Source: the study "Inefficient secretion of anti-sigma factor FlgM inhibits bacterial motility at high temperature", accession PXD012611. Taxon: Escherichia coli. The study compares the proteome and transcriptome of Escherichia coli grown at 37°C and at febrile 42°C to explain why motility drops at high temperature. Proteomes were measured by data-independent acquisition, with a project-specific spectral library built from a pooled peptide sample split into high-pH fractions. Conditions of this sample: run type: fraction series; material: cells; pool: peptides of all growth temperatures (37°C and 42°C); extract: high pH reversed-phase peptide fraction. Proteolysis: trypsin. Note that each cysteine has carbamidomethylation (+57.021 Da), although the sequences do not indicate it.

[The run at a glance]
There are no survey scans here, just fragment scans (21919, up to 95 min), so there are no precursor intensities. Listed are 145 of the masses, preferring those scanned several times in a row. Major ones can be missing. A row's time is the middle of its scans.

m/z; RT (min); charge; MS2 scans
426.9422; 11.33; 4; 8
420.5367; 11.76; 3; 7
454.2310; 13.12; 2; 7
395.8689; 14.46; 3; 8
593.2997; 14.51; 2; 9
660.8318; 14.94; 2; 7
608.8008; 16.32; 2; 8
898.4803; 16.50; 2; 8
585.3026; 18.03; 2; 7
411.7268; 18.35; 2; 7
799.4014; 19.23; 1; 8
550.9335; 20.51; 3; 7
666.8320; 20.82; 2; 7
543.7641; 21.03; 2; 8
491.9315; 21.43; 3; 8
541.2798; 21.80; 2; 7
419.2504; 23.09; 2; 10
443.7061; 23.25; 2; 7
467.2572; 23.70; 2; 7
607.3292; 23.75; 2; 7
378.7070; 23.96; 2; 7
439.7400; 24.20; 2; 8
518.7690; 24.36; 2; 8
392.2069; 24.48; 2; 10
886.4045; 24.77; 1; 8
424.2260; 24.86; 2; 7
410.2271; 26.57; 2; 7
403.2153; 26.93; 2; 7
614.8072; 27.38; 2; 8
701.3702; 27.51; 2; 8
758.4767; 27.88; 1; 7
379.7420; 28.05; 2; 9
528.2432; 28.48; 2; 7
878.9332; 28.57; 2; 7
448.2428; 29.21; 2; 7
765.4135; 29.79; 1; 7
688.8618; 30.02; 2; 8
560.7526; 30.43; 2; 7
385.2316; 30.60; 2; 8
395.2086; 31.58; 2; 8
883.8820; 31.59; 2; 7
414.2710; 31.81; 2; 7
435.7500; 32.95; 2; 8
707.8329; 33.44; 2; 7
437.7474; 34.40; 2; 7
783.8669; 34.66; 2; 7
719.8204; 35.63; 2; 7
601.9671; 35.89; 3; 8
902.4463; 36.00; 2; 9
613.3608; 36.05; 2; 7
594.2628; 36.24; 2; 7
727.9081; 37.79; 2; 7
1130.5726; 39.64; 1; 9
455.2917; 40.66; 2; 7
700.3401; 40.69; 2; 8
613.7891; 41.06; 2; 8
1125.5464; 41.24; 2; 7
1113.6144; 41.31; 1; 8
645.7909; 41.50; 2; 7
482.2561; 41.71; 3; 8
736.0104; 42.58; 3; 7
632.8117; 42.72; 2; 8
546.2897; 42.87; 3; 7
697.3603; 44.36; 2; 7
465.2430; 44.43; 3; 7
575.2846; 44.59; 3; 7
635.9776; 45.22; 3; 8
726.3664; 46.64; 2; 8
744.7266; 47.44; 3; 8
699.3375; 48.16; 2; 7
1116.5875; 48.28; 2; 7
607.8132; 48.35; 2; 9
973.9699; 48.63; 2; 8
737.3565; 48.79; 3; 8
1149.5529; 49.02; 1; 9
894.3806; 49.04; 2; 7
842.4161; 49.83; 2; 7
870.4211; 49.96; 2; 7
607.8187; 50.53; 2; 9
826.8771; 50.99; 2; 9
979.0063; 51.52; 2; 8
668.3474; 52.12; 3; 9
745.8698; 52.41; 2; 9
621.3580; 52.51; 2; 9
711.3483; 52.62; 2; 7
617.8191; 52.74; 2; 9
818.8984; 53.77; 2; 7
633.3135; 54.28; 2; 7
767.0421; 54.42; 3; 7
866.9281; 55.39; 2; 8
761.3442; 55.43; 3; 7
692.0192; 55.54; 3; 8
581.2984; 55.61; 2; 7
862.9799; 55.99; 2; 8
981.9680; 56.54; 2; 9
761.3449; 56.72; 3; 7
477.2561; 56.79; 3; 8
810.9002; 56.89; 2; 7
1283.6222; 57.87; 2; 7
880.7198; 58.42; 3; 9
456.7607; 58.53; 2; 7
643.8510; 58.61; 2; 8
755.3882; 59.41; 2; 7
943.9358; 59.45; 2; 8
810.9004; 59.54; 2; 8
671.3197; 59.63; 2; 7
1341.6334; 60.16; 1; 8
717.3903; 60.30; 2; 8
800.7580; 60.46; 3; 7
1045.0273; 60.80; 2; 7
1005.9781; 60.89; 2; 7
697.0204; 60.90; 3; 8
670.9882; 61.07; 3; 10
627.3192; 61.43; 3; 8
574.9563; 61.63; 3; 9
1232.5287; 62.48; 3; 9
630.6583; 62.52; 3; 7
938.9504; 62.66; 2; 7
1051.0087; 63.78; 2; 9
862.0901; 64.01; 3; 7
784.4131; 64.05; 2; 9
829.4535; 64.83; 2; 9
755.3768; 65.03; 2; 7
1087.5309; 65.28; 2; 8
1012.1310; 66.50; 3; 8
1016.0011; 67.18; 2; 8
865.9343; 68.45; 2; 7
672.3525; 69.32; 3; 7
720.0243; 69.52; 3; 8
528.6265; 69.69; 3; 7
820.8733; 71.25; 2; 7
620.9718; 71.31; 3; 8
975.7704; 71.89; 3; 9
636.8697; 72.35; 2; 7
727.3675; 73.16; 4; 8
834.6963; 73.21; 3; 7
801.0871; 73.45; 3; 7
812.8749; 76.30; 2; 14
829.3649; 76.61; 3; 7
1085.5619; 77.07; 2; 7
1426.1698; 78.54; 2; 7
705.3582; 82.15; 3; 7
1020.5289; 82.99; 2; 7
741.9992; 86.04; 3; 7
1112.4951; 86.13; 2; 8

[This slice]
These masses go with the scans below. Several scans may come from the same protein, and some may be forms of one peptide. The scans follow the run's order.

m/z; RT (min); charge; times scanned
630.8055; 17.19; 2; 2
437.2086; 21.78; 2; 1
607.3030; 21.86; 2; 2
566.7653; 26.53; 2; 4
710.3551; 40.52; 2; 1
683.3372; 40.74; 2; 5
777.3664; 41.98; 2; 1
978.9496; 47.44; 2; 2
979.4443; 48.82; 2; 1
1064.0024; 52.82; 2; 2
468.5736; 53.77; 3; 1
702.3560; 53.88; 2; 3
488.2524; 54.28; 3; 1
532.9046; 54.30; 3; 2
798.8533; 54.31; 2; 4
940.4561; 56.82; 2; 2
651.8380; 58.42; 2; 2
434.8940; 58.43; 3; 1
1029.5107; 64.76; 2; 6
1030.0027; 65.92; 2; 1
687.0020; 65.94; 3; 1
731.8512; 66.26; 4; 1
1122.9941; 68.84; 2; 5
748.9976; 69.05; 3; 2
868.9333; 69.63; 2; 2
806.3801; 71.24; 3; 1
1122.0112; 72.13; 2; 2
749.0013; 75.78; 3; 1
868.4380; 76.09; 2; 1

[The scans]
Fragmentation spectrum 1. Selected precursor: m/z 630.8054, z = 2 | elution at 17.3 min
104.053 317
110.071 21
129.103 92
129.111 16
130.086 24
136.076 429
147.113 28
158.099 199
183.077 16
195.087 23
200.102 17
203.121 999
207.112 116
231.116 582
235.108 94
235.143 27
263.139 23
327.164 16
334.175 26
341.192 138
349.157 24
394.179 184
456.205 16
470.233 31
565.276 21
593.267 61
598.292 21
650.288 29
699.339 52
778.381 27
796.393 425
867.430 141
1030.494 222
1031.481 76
Assignments: 147.113 y1; 341.192 y3; 470.233 y4; 598.292 y5; 699.339 y6; 796.393 y7; 867.430 y8; 1030.494 y9; 231.116 b2; 394.179 b3; 129.103 y1-H2O; 130.086 y1-NH3; 778.381 y7-H2O; 203.121 a2; 195.087 internal HG; 207.112 internal YA-CO; 235.108 internal YA; 235.143 internal VY-CO; 263.139 internal VY; 327.164 internal PTQ; 334.175 internal VYA; 456.205 internal PTQE; 593.267 internal PTQEH; 650.288 internal PTQEHG; 104.053 M immonium; 110.071 H immonium; 136.076 Y immonium
Assignment: MVYAPTQEHGK (high, 99%)
Protein: Phosphoenolpyruvate synthase (ppsA, P23538)

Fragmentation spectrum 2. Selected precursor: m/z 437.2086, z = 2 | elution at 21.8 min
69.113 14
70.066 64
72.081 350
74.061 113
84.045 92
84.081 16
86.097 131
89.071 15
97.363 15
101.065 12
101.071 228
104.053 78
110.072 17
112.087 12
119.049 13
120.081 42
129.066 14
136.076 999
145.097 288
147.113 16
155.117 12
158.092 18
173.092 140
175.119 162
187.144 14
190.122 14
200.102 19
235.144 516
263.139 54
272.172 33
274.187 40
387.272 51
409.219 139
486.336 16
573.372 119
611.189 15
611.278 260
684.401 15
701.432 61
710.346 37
Assignments: 175.119 y1; 409.219 y3; 611.278 y5; 710.346 y6; 263.139 b2; 158.092 y1-NH3; 235.144 a2; 72.081 V immonium; 112.087 R-NH3 immonium; 120.081 F immonium; 136.076 Y immonium
Assignment: YVSDSFR (fairly high, 95%)
Protein: Phosphoenolpyruvate synthase (ppsA, P23538)
Another precursor seems to contribute: TAQSVLVR (2+, m/z 437.26): 173.092 b2; 274.187 y2; 387.272 y3; 486.336 y4; 573.372 y5; 701.432 y6

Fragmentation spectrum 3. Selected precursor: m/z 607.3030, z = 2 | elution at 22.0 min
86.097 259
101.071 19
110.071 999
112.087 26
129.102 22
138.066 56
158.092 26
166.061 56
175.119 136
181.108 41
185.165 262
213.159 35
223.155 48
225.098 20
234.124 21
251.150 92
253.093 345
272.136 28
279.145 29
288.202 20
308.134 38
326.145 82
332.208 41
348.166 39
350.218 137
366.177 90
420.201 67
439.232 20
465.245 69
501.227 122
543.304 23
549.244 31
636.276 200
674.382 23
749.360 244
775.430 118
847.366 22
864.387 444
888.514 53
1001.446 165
Assignments: 175.119 y1; 420.201 y3; 549.244 y4; 636.276 y5; 749.360 y6; 864.387 y7; 1001.446 y8; 501.227 y8++; 213.159 b2; 350.218 b3; 465.245 b4; 158.092 y1-NH3; 272.136 y2-NH3; 366.177 y6-H2O++; 847.366 y7-NH3; 332.208 b3-H2O; 185.165 a2; 223.155 internal IH-CO; 225.098 internal HD-CO; 251.150 internal IH; 253.093 internal HD; 86.097 L/I immonium; 110.071 H immonium; 112.087 R-NH3 immonium
Assignment: VIHDISEMNR (high, 99%)
Protein: Phosphoenolpyruvate synthase (ppsA, P23538)

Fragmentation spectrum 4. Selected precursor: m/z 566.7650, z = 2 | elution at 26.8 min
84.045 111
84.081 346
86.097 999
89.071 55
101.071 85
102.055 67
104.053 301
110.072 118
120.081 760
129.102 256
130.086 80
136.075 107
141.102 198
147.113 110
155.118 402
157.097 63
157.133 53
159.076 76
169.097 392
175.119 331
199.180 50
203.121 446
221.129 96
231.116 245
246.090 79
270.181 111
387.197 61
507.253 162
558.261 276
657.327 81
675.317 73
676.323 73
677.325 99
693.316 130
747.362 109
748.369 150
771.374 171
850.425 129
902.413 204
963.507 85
Assignments: 175.119 y1; 387.197 y3; 558.261 y5; 657.327 y6; 771.374 y7; 902.413 y8; 231.116 b2; 203.121 a2; 104.053 M immonium
Assignment: VMMNVGNPDR (high, 99%)
Protein: Phosphoenolpyruvate synthase (ppsA, P23538)

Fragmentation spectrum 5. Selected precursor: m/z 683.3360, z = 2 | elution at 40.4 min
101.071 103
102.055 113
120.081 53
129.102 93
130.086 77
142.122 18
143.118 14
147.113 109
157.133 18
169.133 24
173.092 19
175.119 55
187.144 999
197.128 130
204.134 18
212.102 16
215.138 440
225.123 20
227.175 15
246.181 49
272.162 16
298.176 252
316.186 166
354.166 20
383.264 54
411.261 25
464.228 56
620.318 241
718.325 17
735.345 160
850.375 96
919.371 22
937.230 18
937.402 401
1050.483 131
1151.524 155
Assignments: no ion series assigned
Assignment: unknown

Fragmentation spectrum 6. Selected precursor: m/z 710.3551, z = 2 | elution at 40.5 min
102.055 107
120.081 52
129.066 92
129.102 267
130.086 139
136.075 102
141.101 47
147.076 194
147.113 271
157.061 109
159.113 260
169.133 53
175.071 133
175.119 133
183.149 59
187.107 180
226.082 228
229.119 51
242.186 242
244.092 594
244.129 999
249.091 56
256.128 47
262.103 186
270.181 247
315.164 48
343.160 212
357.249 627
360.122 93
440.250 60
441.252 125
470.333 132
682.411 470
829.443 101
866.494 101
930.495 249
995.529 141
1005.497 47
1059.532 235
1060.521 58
Assignments: 147.113 y1; 357.249 y3; 470.333 y4; 682.411 y6; 829.443 y7; 930.495 y8; 1059.532 y9; 175.071 b2; 262.103 b3; 129.102 y1-H2O; 130.086 y1-NH3; 242.186 y2-H2O; 866.494 y8-CH4SO; 157.061 b2-H2O; 244.092 b3-H2O; 343.160 b4-H2O; 147.076 a2; 159.113 internal SV-CO; 187.107 internal SV; 229.119 internal VE; 249.091 internal TM[Oxidation]; 360.122 internal M[Oxidation]PD; 102.055 E immonium
Assignment: SSSVETM[Oxidation]PDLPLK (high, 99%)
Protein: Phosphoenolpyruvate synthase (ppsA, P23538)

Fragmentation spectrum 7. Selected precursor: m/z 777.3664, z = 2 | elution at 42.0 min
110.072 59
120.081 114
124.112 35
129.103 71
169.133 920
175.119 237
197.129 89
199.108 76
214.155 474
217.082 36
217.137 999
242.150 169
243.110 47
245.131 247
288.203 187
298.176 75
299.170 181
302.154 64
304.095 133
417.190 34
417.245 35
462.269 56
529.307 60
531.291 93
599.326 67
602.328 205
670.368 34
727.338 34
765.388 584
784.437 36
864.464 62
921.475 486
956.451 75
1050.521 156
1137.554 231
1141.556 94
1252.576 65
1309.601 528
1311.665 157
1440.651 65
Assignments: 175.119 y1; 288.203 y2; 417.245 y3; 531.291 y4; 602.328 y5; 765.388 y6; 864.464 y7; 921.475 y8; 1050.521 y9; 1137.554 y10; 1252.576 y11; 1309.601 y12; 1440.651 y13; 245.131 b2; 302.154 b3; 217.137 a2; 217.082 internal SE; 304.095 internal MGD
Assignment: IMGDSEGVYANELR (high, 99%)
Protein: Bifunctional glutamine synthetase adenylyltransferase/adenylyl-removing enzyme (glnE, Q8XBM3)

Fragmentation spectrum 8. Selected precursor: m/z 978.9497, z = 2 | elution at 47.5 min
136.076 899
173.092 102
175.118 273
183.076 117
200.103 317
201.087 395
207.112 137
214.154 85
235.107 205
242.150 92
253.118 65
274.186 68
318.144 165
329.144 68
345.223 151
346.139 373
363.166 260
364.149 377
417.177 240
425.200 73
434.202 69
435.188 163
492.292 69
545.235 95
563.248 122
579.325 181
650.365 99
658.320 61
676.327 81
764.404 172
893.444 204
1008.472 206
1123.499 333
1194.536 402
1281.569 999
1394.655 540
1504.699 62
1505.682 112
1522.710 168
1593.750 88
Assignments: 175.118 y1; 274.186 y2; 345.223 y3; 492.292 y4; 579.325 y5; 650.365 y6; 764.404 y7; 893.444 y8; 1008.472 y9; 1123.499 y10; 1194.536 y11; 1281.569 y12; 1394.655 y13; 1522.710 y14; 1593.750 y15; 201.087 b2; 364.149 b3; 435.188 b4; 563.248 b5; 676.327 b6; 1504.699 y14-H2O; 1505.682 y14-NH3; 183.076 b2-H2O; 346.139 b3-H2O; 417.177 b4-H2O; 545.235 b5-H2O; 658.320 b6-H2O; 173.092 a2; 200.103 internal AQ; 207.112 internal AY-CO; 214.154 internal QL-CO; 235.107 internal AY; 242.150 internal QL; 363.166 internal YAQ; 434.202 internal AYAQ; 136.076 Y immonium
Assignment: EAYAQLSADDENASFAVR (high, 99%)
Protein: Phosphoenolpyruvate synthase (ppsA, P23538)

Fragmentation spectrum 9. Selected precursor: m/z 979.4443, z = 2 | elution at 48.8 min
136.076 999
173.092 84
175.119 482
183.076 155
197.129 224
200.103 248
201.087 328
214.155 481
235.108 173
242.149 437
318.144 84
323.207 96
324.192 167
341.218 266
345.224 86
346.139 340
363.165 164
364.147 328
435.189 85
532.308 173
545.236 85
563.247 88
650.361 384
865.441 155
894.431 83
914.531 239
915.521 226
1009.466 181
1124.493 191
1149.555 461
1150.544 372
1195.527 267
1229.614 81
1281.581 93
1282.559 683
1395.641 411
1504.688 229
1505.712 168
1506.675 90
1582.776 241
Against scan 8, this peptide measures about 0.99 Da heavier. The peaks in common include scan 8's b2, b3, b4, b5, y1, y3 and y6. Moved by the same mass: scan 8's y8 to 894.431, y9 to 1009.466, y10 to 1124.493, y11 to 1195.527, y12 to 1282.559.
Assignments: 175.119 y1; 345.224 y3; 650.361 y6; 894.431 y8; 1009.466 y9; 1124.493 y10; 1195.527 y11; 1282.559 y12; 1395.641 y13; 201.087 b2; 364.147 b3; 435.189 b4; 563.247 b5; 1505.712 y14-H2O; 1506.675 y14-NH3; 183.076 b2-H2O; 346.139 b3-H2O; 545.236 b5-H2O; 173.092 a2; 200.103 internal AQ; 214.155 internal QL-CO; 235.108 internal AY; 242.149 internal QL; 363.165 internal YAQ; 136.076 Y immonium
Assignment: EAYAQLSADDEN[Deamidated]ASFAVR (high, 98%)
Protein: Phosphoenolpyruvate synthase (ppsA, P23538)

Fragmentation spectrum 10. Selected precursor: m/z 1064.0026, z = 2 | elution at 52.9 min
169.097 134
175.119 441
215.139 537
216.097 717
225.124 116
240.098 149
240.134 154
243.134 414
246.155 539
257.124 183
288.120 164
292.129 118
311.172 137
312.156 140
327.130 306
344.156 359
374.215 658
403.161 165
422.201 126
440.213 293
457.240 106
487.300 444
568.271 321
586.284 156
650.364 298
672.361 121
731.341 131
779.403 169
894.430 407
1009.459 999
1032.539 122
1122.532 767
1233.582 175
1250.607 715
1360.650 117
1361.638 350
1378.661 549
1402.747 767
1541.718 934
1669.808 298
Assignments: 175.119 y1; 246.155 y2; 374.215 y3; 487.300 y4; 650.364 y5; 779.403 y6; 894.430 y7; 1009.459 y8; 1122.532 y9; 1250.607 y10; 1378.661 y11; 1541.718 y12; 243.134 b2; 586.284 b5; 1233.582 b10; 1360.650 y11-H2O; 1361.638 y11-NH3; 225.124 b2-H2O; 312.156 b3-H2O; 440.213 b4-H2O; 568.271 b5-H2O; 731.341 b6-H2O; 215.139 a2; 216.097 internal SQ; 257.124 internal QQ; 292.129 internal QY; 344.156 internal SQQ; 457.240 internal LSQQ
Assignment: ELSQQYQQLDDEYLQAR (high, 99%)
Protein: PEP-dependent dihydroxyacetone kinase, phosphoryl donor subunit DhaM (dhaM, P37349)

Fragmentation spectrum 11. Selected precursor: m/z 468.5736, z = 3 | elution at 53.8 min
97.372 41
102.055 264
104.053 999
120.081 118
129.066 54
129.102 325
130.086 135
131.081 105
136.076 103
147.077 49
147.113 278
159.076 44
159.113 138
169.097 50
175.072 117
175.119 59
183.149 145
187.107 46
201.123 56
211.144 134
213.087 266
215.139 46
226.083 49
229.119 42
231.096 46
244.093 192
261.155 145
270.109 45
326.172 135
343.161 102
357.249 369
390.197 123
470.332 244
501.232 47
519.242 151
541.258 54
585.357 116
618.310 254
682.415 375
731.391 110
Against scan 6, this peptide measures about 16.00 Da lighter. Recurring here: scan 6's b2, y1, y3, y4 and y6.
Assignments: 147.113 y1; 357.249 y3; 470.332 y4; 585.357 y5; 682.415 y6; 175.072 b2; 129.102 y1-H2O; 130.086 y1-NH3; 244.093 b3-H2O; 343.161 b4-H2O; 147.077 a2; 159.113 internal SV-CO; 169.097 internal SV-H2O; 183.149 internal LP-CO; 187.107 internal SV; 201.123 internal VE-CO; 211.144 internal LP; 213.087 internal PD; 229.119 internal VE; 231.096 internal ET; 326.172 internal PDL; 102.055 E immonium; 104.053 M immonium
Assignment: SSSVETMPDLPLK (high, 99%)
Protein: Phosphoenolpyruvate synthase (ppsA, P23538)
Another precursor seems to contribute: ASEISALIVEEGGK (3+, m/z 468.25): 159.076 b2; 261.155 y3; 390.197 y4; 519.242 y5; 618.310 y6; 731.391 y7

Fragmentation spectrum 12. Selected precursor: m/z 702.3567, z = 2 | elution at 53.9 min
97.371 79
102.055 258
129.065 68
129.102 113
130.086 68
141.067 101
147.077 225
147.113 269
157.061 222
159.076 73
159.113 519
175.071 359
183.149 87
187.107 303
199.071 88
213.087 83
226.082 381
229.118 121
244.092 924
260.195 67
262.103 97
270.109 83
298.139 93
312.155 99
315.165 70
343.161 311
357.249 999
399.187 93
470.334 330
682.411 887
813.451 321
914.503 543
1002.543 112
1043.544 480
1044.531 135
The same neutral mass as scan 11, at another charge and at about the same time. The peaks in common include scan 11's b2, y1, y3, y4 and y6.
Assignments: 147.113 y1; 260.195 y2; 357.249 y3; 470.334 y4; 682.411 y6; 813.451 y7; 914.503 y8; 1043.544 y9; 175.071 b2; 262.103 b3; 129.102 y1-H2O; 130.086 y1-NH3; 157.061 b2-H2O; 244.092 b3-H2O; 343.161 b4-H2O; 147.077 a2; 159.113 internal SV-CO; 187.107 internal SV; 213.087 internal PD; 229.118 internal VE; 102.055 E immonium
Assignment: SSSVETMPDLPLK (high, 99%)
Protein: Phosphoenolpyruvate synthase (ppsA, P23538)

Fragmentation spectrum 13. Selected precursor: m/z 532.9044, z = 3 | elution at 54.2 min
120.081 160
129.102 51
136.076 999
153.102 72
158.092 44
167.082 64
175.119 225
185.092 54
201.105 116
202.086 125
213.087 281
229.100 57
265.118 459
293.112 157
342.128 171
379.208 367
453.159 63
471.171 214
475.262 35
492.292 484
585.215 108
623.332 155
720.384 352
Assignments: 175.119 y1; 379.208 y3; 492.292 y4; 623.332 y5; 720.384 y6; 293.112 b2; 158.092 y1-NH3; 475.262 y4-NH3; 265.118 a2; 185.092 internal PD-CO; 201.105 internal PM-CO; 213.087 internal PD; 229.100 internal PM; 342.128 internal EPD; 471.171 internal EPDE; 585.215 internal PDEEN; 120.081 F immonium; 136.076 Y immonium
Assignment: YEPDEENPMLGFR (high, 99%)
Protein: Phosphoenolpyruvate synthase (ppsA, P23538)

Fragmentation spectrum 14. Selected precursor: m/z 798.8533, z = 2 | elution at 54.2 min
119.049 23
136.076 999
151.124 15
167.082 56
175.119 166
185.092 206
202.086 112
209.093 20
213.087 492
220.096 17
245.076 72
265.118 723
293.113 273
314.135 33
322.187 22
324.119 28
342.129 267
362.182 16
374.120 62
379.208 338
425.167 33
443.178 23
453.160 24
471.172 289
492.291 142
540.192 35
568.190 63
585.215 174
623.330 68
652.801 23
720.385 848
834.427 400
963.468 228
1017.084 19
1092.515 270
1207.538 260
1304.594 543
Same neutral mass as scan 13, in a different charge state and at about the same time. The peaks in common include scan 13's b2, y1, y3, y4, y5 and y6.
Assignments: 175.119 y1; 322.187 y2; 379.208 y3; 492.291 y4; 623.330 y5; 720.385 y6; 834.427 y7; 963.468 y8; 1092.515 y9; 1207.538 y10; 1304.594 y11; 652.801 y11++; 293.113 b2; 362.182 y3-NH3; 265.118 a2; 185.092 internal PD-CO; 213.087 internal PD; 245.076 internal DE; 324.119 internal EPD-H2O; 342.129 internal EPD; 374.120 internal DEE; 471.172 internal EPDE; 585.215 internal PDEEN; 136.076 Y immonium
Assignment: YEPDEENPMLGFR (high, 99%)
Protein: Phosphoenolpyruvate synthase (ppsA, P23538)

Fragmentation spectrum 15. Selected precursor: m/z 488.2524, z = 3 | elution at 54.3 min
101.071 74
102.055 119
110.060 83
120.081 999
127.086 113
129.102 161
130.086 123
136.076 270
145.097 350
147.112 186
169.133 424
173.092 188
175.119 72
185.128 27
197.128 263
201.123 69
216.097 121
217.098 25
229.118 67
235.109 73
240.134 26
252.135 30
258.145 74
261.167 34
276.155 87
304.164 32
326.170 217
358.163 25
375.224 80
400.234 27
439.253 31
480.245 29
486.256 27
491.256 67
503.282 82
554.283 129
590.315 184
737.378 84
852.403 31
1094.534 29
Assignments: 147.112 y1; 276.155 y2; 375.224 y3; 503.282 y4; 590.315 y5; 737.378 y6; 852.403 y7; 1094.534 y9; 173.092 b2; 129.102 y1-H2O; 130.086 y1-NH3; 258.145 y2-H2O; 486.256 y4-NH3; 252.135 b3-H2O; 480.245 b5-H2O; 145.097 a2; 169.133 internal PV-CO; 197.128 internal PV; 201.123 internal VE-CO; 216.097 internal SQ; 217.098 internal FS-H2O; 229.118 internal VE; 235.109 internal FS; 326.170 internal PVE; 358.163 internal ELD; 439.253 internal PVEL; 554.283 internal PVELD; 101.071 Q immonium; 102.055 E immonium; 120.081 F immonium
Assignment: ATPVELDFSQVEK (high, 99%)
Protein: Transcription termination/antitermination protein NusG (nusG, P0AFG1)

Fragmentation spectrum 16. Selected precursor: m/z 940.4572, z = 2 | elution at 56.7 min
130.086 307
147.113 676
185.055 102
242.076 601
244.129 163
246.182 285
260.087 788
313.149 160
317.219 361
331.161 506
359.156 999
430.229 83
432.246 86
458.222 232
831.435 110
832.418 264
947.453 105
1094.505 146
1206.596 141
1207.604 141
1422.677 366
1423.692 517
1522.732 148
Assignments: 147.113 y1; 246.182 y2; 317.219 y3; 432.246 y4; 831.435 y7; 1206.596 y10; 1422.677 y12; 260.087 b3; 359.156 b4; 458.222 b5; 130.086 y1-NH3; 185.055 b2-H2O; 242.076 b3-H2O; 331.161 a4; 430.229 a5; 244.129 internal SGV; 1207.604 y10 13C; 1423.692 y12 13C
Assignment: DSGVVSELFDERNDAVK (high, 99%)
Protein: Phosphoenolpyruvate synthase (ppsA, P23538)

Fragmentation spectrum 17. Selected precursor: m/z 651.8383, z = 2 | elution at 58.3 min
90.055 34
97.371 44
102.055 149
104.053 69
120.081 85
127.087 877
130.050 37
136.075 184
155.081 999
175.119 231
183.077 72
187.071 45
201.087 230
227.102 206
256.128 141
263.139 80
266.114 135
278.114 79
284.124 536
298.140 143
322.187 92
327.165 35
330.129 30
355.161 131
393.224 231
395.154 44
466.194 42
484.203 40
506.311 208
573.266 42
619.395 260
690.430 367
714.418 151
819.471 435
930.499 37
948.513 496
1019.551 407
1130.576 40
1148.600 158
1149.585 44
Assignments: 175.119 y1; 322.187 y2; 393.224 y3; 506.311 y4; 619.395 y5; 690.430 y6; 819.471 y7; 948.513 y8; 1019.551 y9; 1148.600 y10; 155.081 b2; 284.124 b3; 355.161 b4; 484.203 b5; 930.499 y8-H2O; 1130.576 y10-H2O; 266.114 b3-H2O; 466.194 b5-H2O; 127.087 a2; 256.128 a3; 327.165 a4; 183.077 internal EA-H2O; 201.087 internal EA; 227.102 internal PE; 298.140 internal PEA; 330.129 internal EAE; 102.055 E immonium; 120.081 F immonium
Assignment: GPEAEEALIAFR (high, 99%)
Protein: PEP-dependent dihydroxyacetone kinase, phosphoryl donor subunit DhaM (dhaM, P37349)

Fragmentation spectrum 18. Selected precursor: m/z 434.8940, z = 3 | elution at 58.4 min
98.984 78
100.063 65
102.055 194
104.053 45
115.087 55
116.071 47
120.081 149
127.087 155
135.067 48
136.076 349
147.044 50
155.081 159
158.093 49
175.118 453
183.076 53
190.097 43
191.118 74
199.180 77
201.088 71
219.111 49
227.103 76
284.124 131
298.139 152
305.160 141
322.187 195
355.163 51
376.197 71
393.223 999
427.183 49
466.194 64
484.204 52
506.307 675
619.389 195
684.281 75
The same neutral mass as scan 17, at another charge and at about the same time. Shared peaks include scan 17's b3, b4, b5, y1, y2, y3, y4 and y5.
Assignments: 175.118 y1; 322.187 y2; 393.223 y3; 506.307 y4; 619.389 y5; 155.081 b2; 284.124 b3; 355.163 b4; 484.204 b5; 684.281 b7; 158.093 y1-NH3; 305.160 y2-NH3; 376.197 y3-NH3; 466.194 b5-H2O; 127.087 a2; 183.076 internal EA-H2O; 191.118 internal AF-CO; 201.088 internal EA; 219.111 internal AF; 227.103 internal PE; 298.139 internal PEA; 427.183 internal PEAE; 102.055 E immonium; 120.081 F immonium
Assignment: GPEAEEALIAFR (high, 99%)
Protein: PEP-dependent dihydroxyacetone kinase, phosphoryl donor subunit DhaM (dhaM, P37349)

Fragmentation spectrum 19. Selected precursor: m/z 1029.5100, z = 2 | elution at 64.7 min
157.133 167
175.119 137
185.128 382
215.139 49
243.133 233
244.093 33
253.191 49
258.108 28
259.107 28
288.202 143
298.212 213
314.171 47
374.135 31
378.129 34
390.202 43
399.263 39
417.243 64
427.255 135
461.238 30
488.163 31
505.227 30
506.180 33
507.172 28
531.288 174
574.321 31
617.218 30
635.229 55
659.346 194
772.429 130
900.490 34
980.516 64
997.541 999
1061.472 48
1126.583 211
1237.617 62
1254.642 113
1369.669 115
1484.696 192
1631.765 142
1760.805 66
Assignments: 175.119 y1; 288.202 y2; 417.243 y3; 531.288 y4; 659.346 y5; 772.429 y6; 900.490 y7; 997.541 y8; 1126.583 y9; 1254.642 y10; 1369.669 y11; 1484.696 y12; 1631.765 y13; 1760.805 y14; 185.128 b2; 298.212 b3; 427.255 b4; 574.321 b5; 1061.472 b9; 980.516 y8-NH3; 1237.617 y10-NH3; 157.133 a2; 399.263 a4; 215.139 internal LE-CO; 243.133 internal LE; 244.093 internal DQ; 258.108 internal QE; 378.129 internal FDD; 390.202 internal LEF; 488.163 internal DDQE; 505.227 internal LEFD; 507.172 internal EFDD
Assignment: ALLEFDDQEPQLQNEIR (high, 99%)
Protein: Phosphoenolpyruvate synthase (ppsA, P23538)

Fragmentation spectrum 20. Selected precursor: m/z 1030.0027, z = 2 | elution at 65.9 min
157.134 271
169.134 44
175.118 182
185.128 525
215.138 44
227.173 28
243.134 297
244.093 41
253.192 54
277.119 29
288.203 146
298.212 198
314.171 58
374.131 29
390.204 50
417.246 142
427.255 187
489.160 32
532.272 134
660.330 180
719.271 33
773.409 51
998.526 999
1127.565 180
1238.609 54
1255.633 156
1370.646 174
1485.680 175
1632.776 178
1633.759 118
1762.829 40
Compared with scan 19, this peptide measures about 0.99 Da heavier. Recurring here: scan 19's b2, b3, b4, y1, y2 and y3. Moved by the same mass: that scan's y4 to 532.272, y5 to 660.330, y6 to 773.409, y8 to 998.526, y9 to 1127.565.
Assignments: 175.118 y1; 288.203 y2; 417.246 y3; 532.272 y4; 660.330 y5; 773.409 y6; 998.526 y8; 1127.565 y9; 1255.633 y10; 1370.646 y11; 1485.680 y12; 185.128 b2; 298.212 b3; 427.255 b4; 1238.609 y10-NH3; 157.134 a2; 215.138 internal LE-CO; 227.173 internal LL; 243.134 internal LE; 244.093 internal DQ; 277.119 internal EF; 390.204 internal LEF
Assignment: ALLEFDDQEPQLQN[Deamidated]EIR (high, 98%)
Protein: Phosphoenolpyruvate synthase (ppsA, P23538)

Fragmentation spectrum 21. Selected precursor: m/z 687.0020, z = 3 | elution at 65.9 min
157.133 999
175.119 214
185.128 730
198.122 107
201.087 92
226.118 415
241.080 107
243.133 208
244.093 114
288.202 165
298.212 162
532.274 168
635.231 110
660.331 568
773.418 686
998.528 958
Same neutral mass as scan 20, in a different charge state and at about the same time. The peaks in common include that scan's b2, b3, y1, y2, y4, y5, y6 and y8.
Assignments: 175.119 y1; 288.202 y2; 532.274 y4; 660.331 y5; 773.418 y6; 998.528 y8; 185.128 b2; 298.212 b3; 157.133 a2; 198.122 internal PQ-CO; 226.118 internal PQ; 243.133 internal LE; 244.093 internal DQ
Assignment: ALLEFDDQEPQLQN[Deamidated]EIR (fairly high, 95%)
Protein: Phosphoenolpyruvate synthase (ppsA, P23538)

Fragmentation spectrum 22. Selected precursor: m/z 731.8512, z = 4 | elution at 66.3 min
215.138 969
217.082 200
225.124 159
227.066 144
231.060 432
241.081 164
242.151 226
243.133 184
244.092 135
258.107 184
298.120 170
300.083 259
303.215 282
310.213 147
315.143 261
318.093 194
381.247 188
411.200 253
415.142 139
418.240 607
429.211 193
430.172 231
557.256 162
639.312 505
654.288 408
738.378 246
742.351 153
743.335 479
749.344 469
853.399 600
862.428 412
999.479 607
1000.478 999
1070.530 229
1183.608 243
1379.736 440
Assignments: 303.215 y2; 418.240 y3; 749.344 y6; 862.428 y7; 999.479 y8; 1070.530 y9; 1183.608 y10; 1379.736 y12; 243.133 b2; 429.211 b3; 743.335 b6; 225.124 b2-H2O; 411.200 b3-H2O; 654.288 b5-H2O; 215.138 a2; 217.082 internal DT; 231.060 internal DD; 242.151 internal LQ; 244.092 internal QD; 258.107 internal QE; 310.213 internal PVL; 315.143 internal WQ; 430.172 internal WQD
Assignment: ELWQDALQEDDTTPVLAHLSEDDRK (fairly high, 90%)
Protein: Bifunctional glutamine synthetase adenylyltransferase/adenylyl-removing enzyme (glnE, Q8XBM3)

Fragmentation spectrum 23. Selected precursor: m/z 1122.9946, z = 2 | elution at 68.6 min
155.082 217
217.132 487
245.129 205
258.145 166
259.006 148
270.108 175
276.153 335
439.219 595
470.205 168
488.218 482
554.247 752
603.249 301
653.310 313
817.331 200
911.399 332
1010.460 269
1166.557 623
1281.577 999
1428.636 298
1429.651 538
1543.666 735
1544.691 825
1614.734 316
Assignments: 276.153 y2; 439.219 y3; 554.247 y4; 653.310 y5; 911.399 y7; 1010.460 y8; 1166.557 y10; 1281.577 y11; 1428.636 y12; 1543.666 y13; 1614.734 y14; 817.331 b8; 258.145 y2-H2O; 155.082 internal GP; 217.132 internal PF-CO; 245.129 internal PF; 270.108 internal DGP
Assignment: VN[Deamidated]DGPFADFN[Deamidated]GVVEEVDYEK (fairly high, 95%)
Protein: Transcription termination/antitermination protein NusG (nusG, P0AFG1)

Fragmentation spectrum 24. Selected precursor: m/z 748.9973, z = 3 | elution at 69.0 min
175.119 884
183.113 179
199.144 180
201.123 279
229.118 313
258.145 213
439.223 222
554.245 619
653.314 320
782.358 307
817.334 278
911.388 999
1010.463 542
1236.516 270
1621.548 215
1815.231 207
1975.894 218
Same neutral mass as scan 23, at another charge and at about the same time. The peaks in common include that scan's b8, y3, y4, y5, y7 and y8.
Assignments: 439.223 y3; 554.245 y4; 653.314 y5; 782.358 y6; 911.388 y7; 1010.463 y8; 817.334 b8; 258.145 y2-H2O; 199.144 internal VV; 201.123 internal VE-CO; 229.118 internal VE
Assignment: VN[Deamidated]DGPFADFN[Deamidated]GVVEEVDYEK (medium, 80%); alternatively anything else (very low, 20%)
Protein: Transcription termination/antitermination protein NusG (nusG, P0AFG1), if the peptide is right

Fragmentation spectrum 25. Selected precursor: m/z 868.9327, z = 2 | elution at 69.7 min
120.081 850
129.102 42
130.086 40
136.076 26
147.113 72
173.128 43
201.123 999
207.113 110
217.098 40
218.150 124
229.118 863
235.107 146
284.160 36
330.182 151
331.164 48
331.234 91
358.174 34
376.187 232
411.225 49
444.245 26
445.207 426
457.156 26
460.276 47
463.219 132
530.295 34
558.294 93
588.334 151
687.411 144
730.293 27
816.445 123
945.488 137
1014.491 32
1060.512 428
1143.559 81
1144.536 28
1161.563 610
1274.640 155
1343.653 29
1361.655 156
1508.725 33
Assignments: 147.113 y1; 218.150 y2; 331.234 y3; 460.276 y4; 588.334 y5; 816.445 y7; 945.488 y8; 1060.512 y9; 1161.563 y10; 1274.640 y11; 229.118 b2; 376.187 b3; 463.219 b4; 129.102 y1-H2O; 130.086 y1-NH3; 1143.559 y10-H2O; 1144.536 y10-NH3; 358.174 b3-H2O; 445.207 b4-H2O; 558.294 b5-H2O; 201.123 a2; 207.113 internal FS-CO; 217.098 internal FS-H2O; 235.107 internal FS; 120.081 F immonium
Assignment: DIFSLTN[Deamidated]EEVQELAK (high, 99%)
Protein: Phosphoenolpyruvate synthase (ppsA, P23538)

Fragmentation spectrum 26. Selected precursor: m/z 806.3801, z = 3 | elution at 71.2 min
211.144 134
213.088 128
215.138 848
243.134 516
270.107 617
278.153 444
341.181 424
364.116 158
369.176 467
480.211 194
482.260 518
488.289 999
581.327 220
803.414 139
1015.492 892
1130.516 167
Assignments: 278.153 y2; 488.289 y4; 803.414 y6; 1015.492 y8; 1130.516 y9; 243.134 b2; 215.138 a2; 211.144 internal PI; 213.088 internal DP; 270.107 internal PGD; 364.116 internal TDM[Oxidation]; 369.176 internal PGDV; 482.260 internal PGDVL; 581.327 internal PGDVLV
Assignment: IEPGDVLVTDM[Oxidation]TDPDWEPIMK (fairly high, 85%); alternatively anything else (very low, 15%)
Protein: Phosphoenolpyruvate synthase (ppsA, P23538)

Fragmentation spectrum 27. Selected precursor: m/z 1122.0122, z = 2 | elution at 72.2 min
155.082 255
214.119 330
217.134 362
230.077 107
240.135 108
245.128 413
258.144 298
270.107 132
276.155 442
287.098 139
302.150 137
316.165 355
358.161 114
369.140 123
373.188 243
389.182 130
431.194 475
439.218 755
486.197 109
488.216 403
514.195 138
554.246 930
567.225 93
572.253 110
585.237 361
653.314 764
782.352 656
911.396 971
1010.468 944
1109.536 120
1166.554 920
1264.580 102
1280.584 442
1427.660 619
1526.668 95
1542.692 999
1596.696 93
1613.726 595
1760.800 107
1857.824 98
Against scan 23, the neutral mass is about 1.96 Da lighter. Shared peaks include scan 23's y2, y3, y4, y5, y7, y8 and y10.
Assignments: 276.155 y2; 439.218 y3; 554.246 y4; 653.314 y5; 782.352 y6; 911.396 y7; 1010.468 y8; 1109.536 y9; 1166.554 y10; 1280.584 y11; 1427.660 y12; 1542.692 y13; 1613.726 y14; 1760.800 y15; 214.119 b2; 258.144 y2-H2O; 1596.696 y14-NH3; 369.140 b4-NH3; 155.082 internal GP; 217.134 internal PF-CO; 230.077 internal ND; 245.128 internal PF; 270.107 internal DGP; 287.098 internal NDG; 302.150 internal GPF; 316.165 internal PFA; 358.161 internal VEE; 373.188 internal GPFA; 431.194 internal PFAD
Assignment: VNDGPFADFNGVVEEVDYEK (high, 99%)
Protein: Transcription termination/antitermination protein NusG (nusG, P0AFG1)

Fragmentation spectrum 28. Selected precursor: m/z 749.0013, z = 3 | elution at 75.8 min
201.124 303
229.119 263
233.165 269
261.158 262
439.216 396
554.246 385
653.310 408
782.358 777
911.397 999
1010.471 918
Assignments: 439.216 y3; 554.246 y4; 653.310 y5; 782.358 y6; 911.397 y7; 1010.471 y8; 201.124 internal VE-CO; 229.119 internal VE
Assignment: VNDGPFADFN[Deamidated]GVVEEVDYEK at M+1 (low, 40%); alternatively VN[Deamidated]DGPFADFN[Deamidated]GVVEEVDYEK (very low, 35%); alternatively VN[Deamidated]DGPFADFNGVVEEVDYEK at M+1 (very low, 10%); alternatively anything else (very low, 15%)
Deamidation and a 13C precursor both add about 1 Da.
Protein: Transcription termination/antitermination protein NusG (nusG, P0AFG1)

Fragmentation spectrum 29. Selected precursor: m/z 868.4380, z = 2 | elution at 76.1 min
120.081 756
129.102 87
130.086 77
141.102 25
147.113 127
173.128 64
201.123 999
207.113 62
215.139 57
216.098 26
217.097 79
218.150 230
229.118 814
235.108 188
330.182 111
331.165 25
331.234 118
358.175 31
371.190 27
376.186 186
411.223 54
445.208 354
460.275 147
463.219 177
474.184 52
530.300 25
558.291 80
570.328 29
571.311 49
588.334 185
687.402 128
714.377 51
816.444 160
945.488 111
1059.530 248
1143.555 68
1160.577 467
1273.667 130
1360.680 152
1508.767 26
Against scan 25, this peptide measures about 0.99 Da lighter. Recurring here: scan 25's b4, y1, y2, y3, y4, y5, y7 and y8. Shifted by that mass: scan 25's y9 to 1059.530, y10 to 1160.577, y11 to 1273.667.
Assignments: 147.113 y1; 218.150 y2; 331.234 y3; 460.275 y4; 588.334 y5; 687.402 y6; 816.444 y7; 945.488 y8; 1059.530 y9; 1160.577 y10; 1273.667 y11; 229.118 b2; 376.186 b3; 463.219 b4; 129.102 y1-H2O; 130.086 y1-NH3; 570.328 y5-H2O; 571.311 y5-NH3; 1143.555 y10-NH3; 358.175 b3-H2O; 445.208 b4-H2O; 558.291 b5-H2O; 201.123 a2; 207.113 internal FS-CO; 215.139 internal LT; 216.098 internal TN; 217.097 internal FS-H2O; 235.108 internal FS; 371.190 internal QEL; 474.184 internal TNEE; 120.081 F immonium
Assignment: DIFSLTNEEVQELAK (high, 99%)
Protein: Phosphoenolpyruvate synthase (ppsA, P23538)

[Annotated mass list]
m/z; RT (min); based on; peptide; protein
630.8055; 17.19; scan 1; MVYAPTQEHGK; ppsA
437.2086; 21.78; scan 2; YVSDSFR; ppsA
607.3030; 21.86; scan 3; VIHDISEMNR; ppsA
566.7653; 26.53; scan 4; VMMNVGNPDR; ppsA
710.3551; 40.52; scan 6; SSSVETM[Oxidation]PDLPLK; ppsA
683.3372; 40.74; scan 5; not assigned; -
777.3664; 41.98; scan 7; IMGDSEGVYANELR; glnE
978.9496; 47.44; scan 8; EAYAQLSADDENASFAVR; ppsA
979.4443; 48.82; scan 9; EAYAQLSADDEN[Deamidated]ASFAVR; ppsA
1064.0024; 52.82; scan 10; ELSQQYQQLDDEYLQAR; dhaM
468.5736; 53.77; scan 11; SSSVETMPDLPLK; ppsA
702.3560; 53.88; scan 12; SSSVETMPDLPLK; ppsA
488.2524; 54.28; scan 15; ATPVELDFSQVEK; nusG
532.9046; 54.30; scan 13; YEPDEENPMLGFR; ppsA
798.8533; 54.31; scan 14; YEPDEENPMLGFR; ppsA
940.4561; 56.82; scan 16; DSGVVSELFDERNDAVK; ppsA
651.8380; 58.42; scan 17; GPEAEEALIAFR; dhaM
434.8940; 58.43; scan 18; GPEAEEALIAFR; dhaM
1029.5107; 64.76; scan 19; ALLEFDDQEPQLQNEIR; ppsA
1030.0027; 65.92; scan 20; ALLEFDDQEPQLQN[Deamidated]EIR; ppsA
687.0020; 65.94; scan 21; ALLEFDDQEPQLQN[Deamidated]EIR; ppsA
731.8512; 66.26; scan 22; ELWQDALQEDDTTPVLAHLSEDDRK; glnE
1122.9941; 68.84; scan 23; VN[Deamidated]DGPFADFN[Deamidated]GVVEEVDYEK; nusG
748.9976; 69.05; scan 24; VN[Deamidated]DGPFADFN[Deamidated]GVVEEVDYEK (uncertain); nusG, if the peptide is right
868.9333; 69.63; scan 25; DIFSLTN[Deamidated]EEVQELAK; ppsA
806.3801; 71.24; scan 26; IEPGDVLVTDM[Oxidation]TDPDWEPIMK; ppsA
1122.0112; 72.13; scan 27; VNDGPFADFNGVVEEVDYEK; nusG
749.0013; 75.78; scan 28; VNDGPFADFN[Deamidated]GVVEEVDYEK at M+1 (uncertain); nusG
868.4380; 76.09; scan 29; DIFSLTNEEVQELAK; ppsA

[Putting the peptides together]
- Scans 1, 2, 3, 4, 6, 8, 9, 11, 12, 13, 14, 16, 19, 20, 21, 25, 26 and 29: 11 peptides of Phosphoenolpyruvate synthase (ppsA, P23538). These scans cover residues 110-127, 267-277, 290-304, 376-406, 473-495, 526-542, 596-608, 613-619 and 715-731 of its 792 residues.
- Scans 7 and 22: 2 peptides of Bifunctional glutamine synthetase adenylyltransferase/adenylyl-removing enzyme (glnE, Q8XBM3). These scans cover residues 263-276 and 454-478 of its 946 residues.
- Scans 10, 17 and 18: 2 peptides of PEP-dependent dihydroxyacetone kinase, phosphoryl donor subunit DhaM (dhaM, P37349). These scans cover residues 221-232 and 352-368 of its 472 residues.
- Scans 15, 23, 27 and 28: 2 peptides of Transcription termination/antitermination protein NusG (nusG, P0AFG1). These scans cover residues 136-155 and 168-180 of its 181 residues. Scan 24 may belong here too.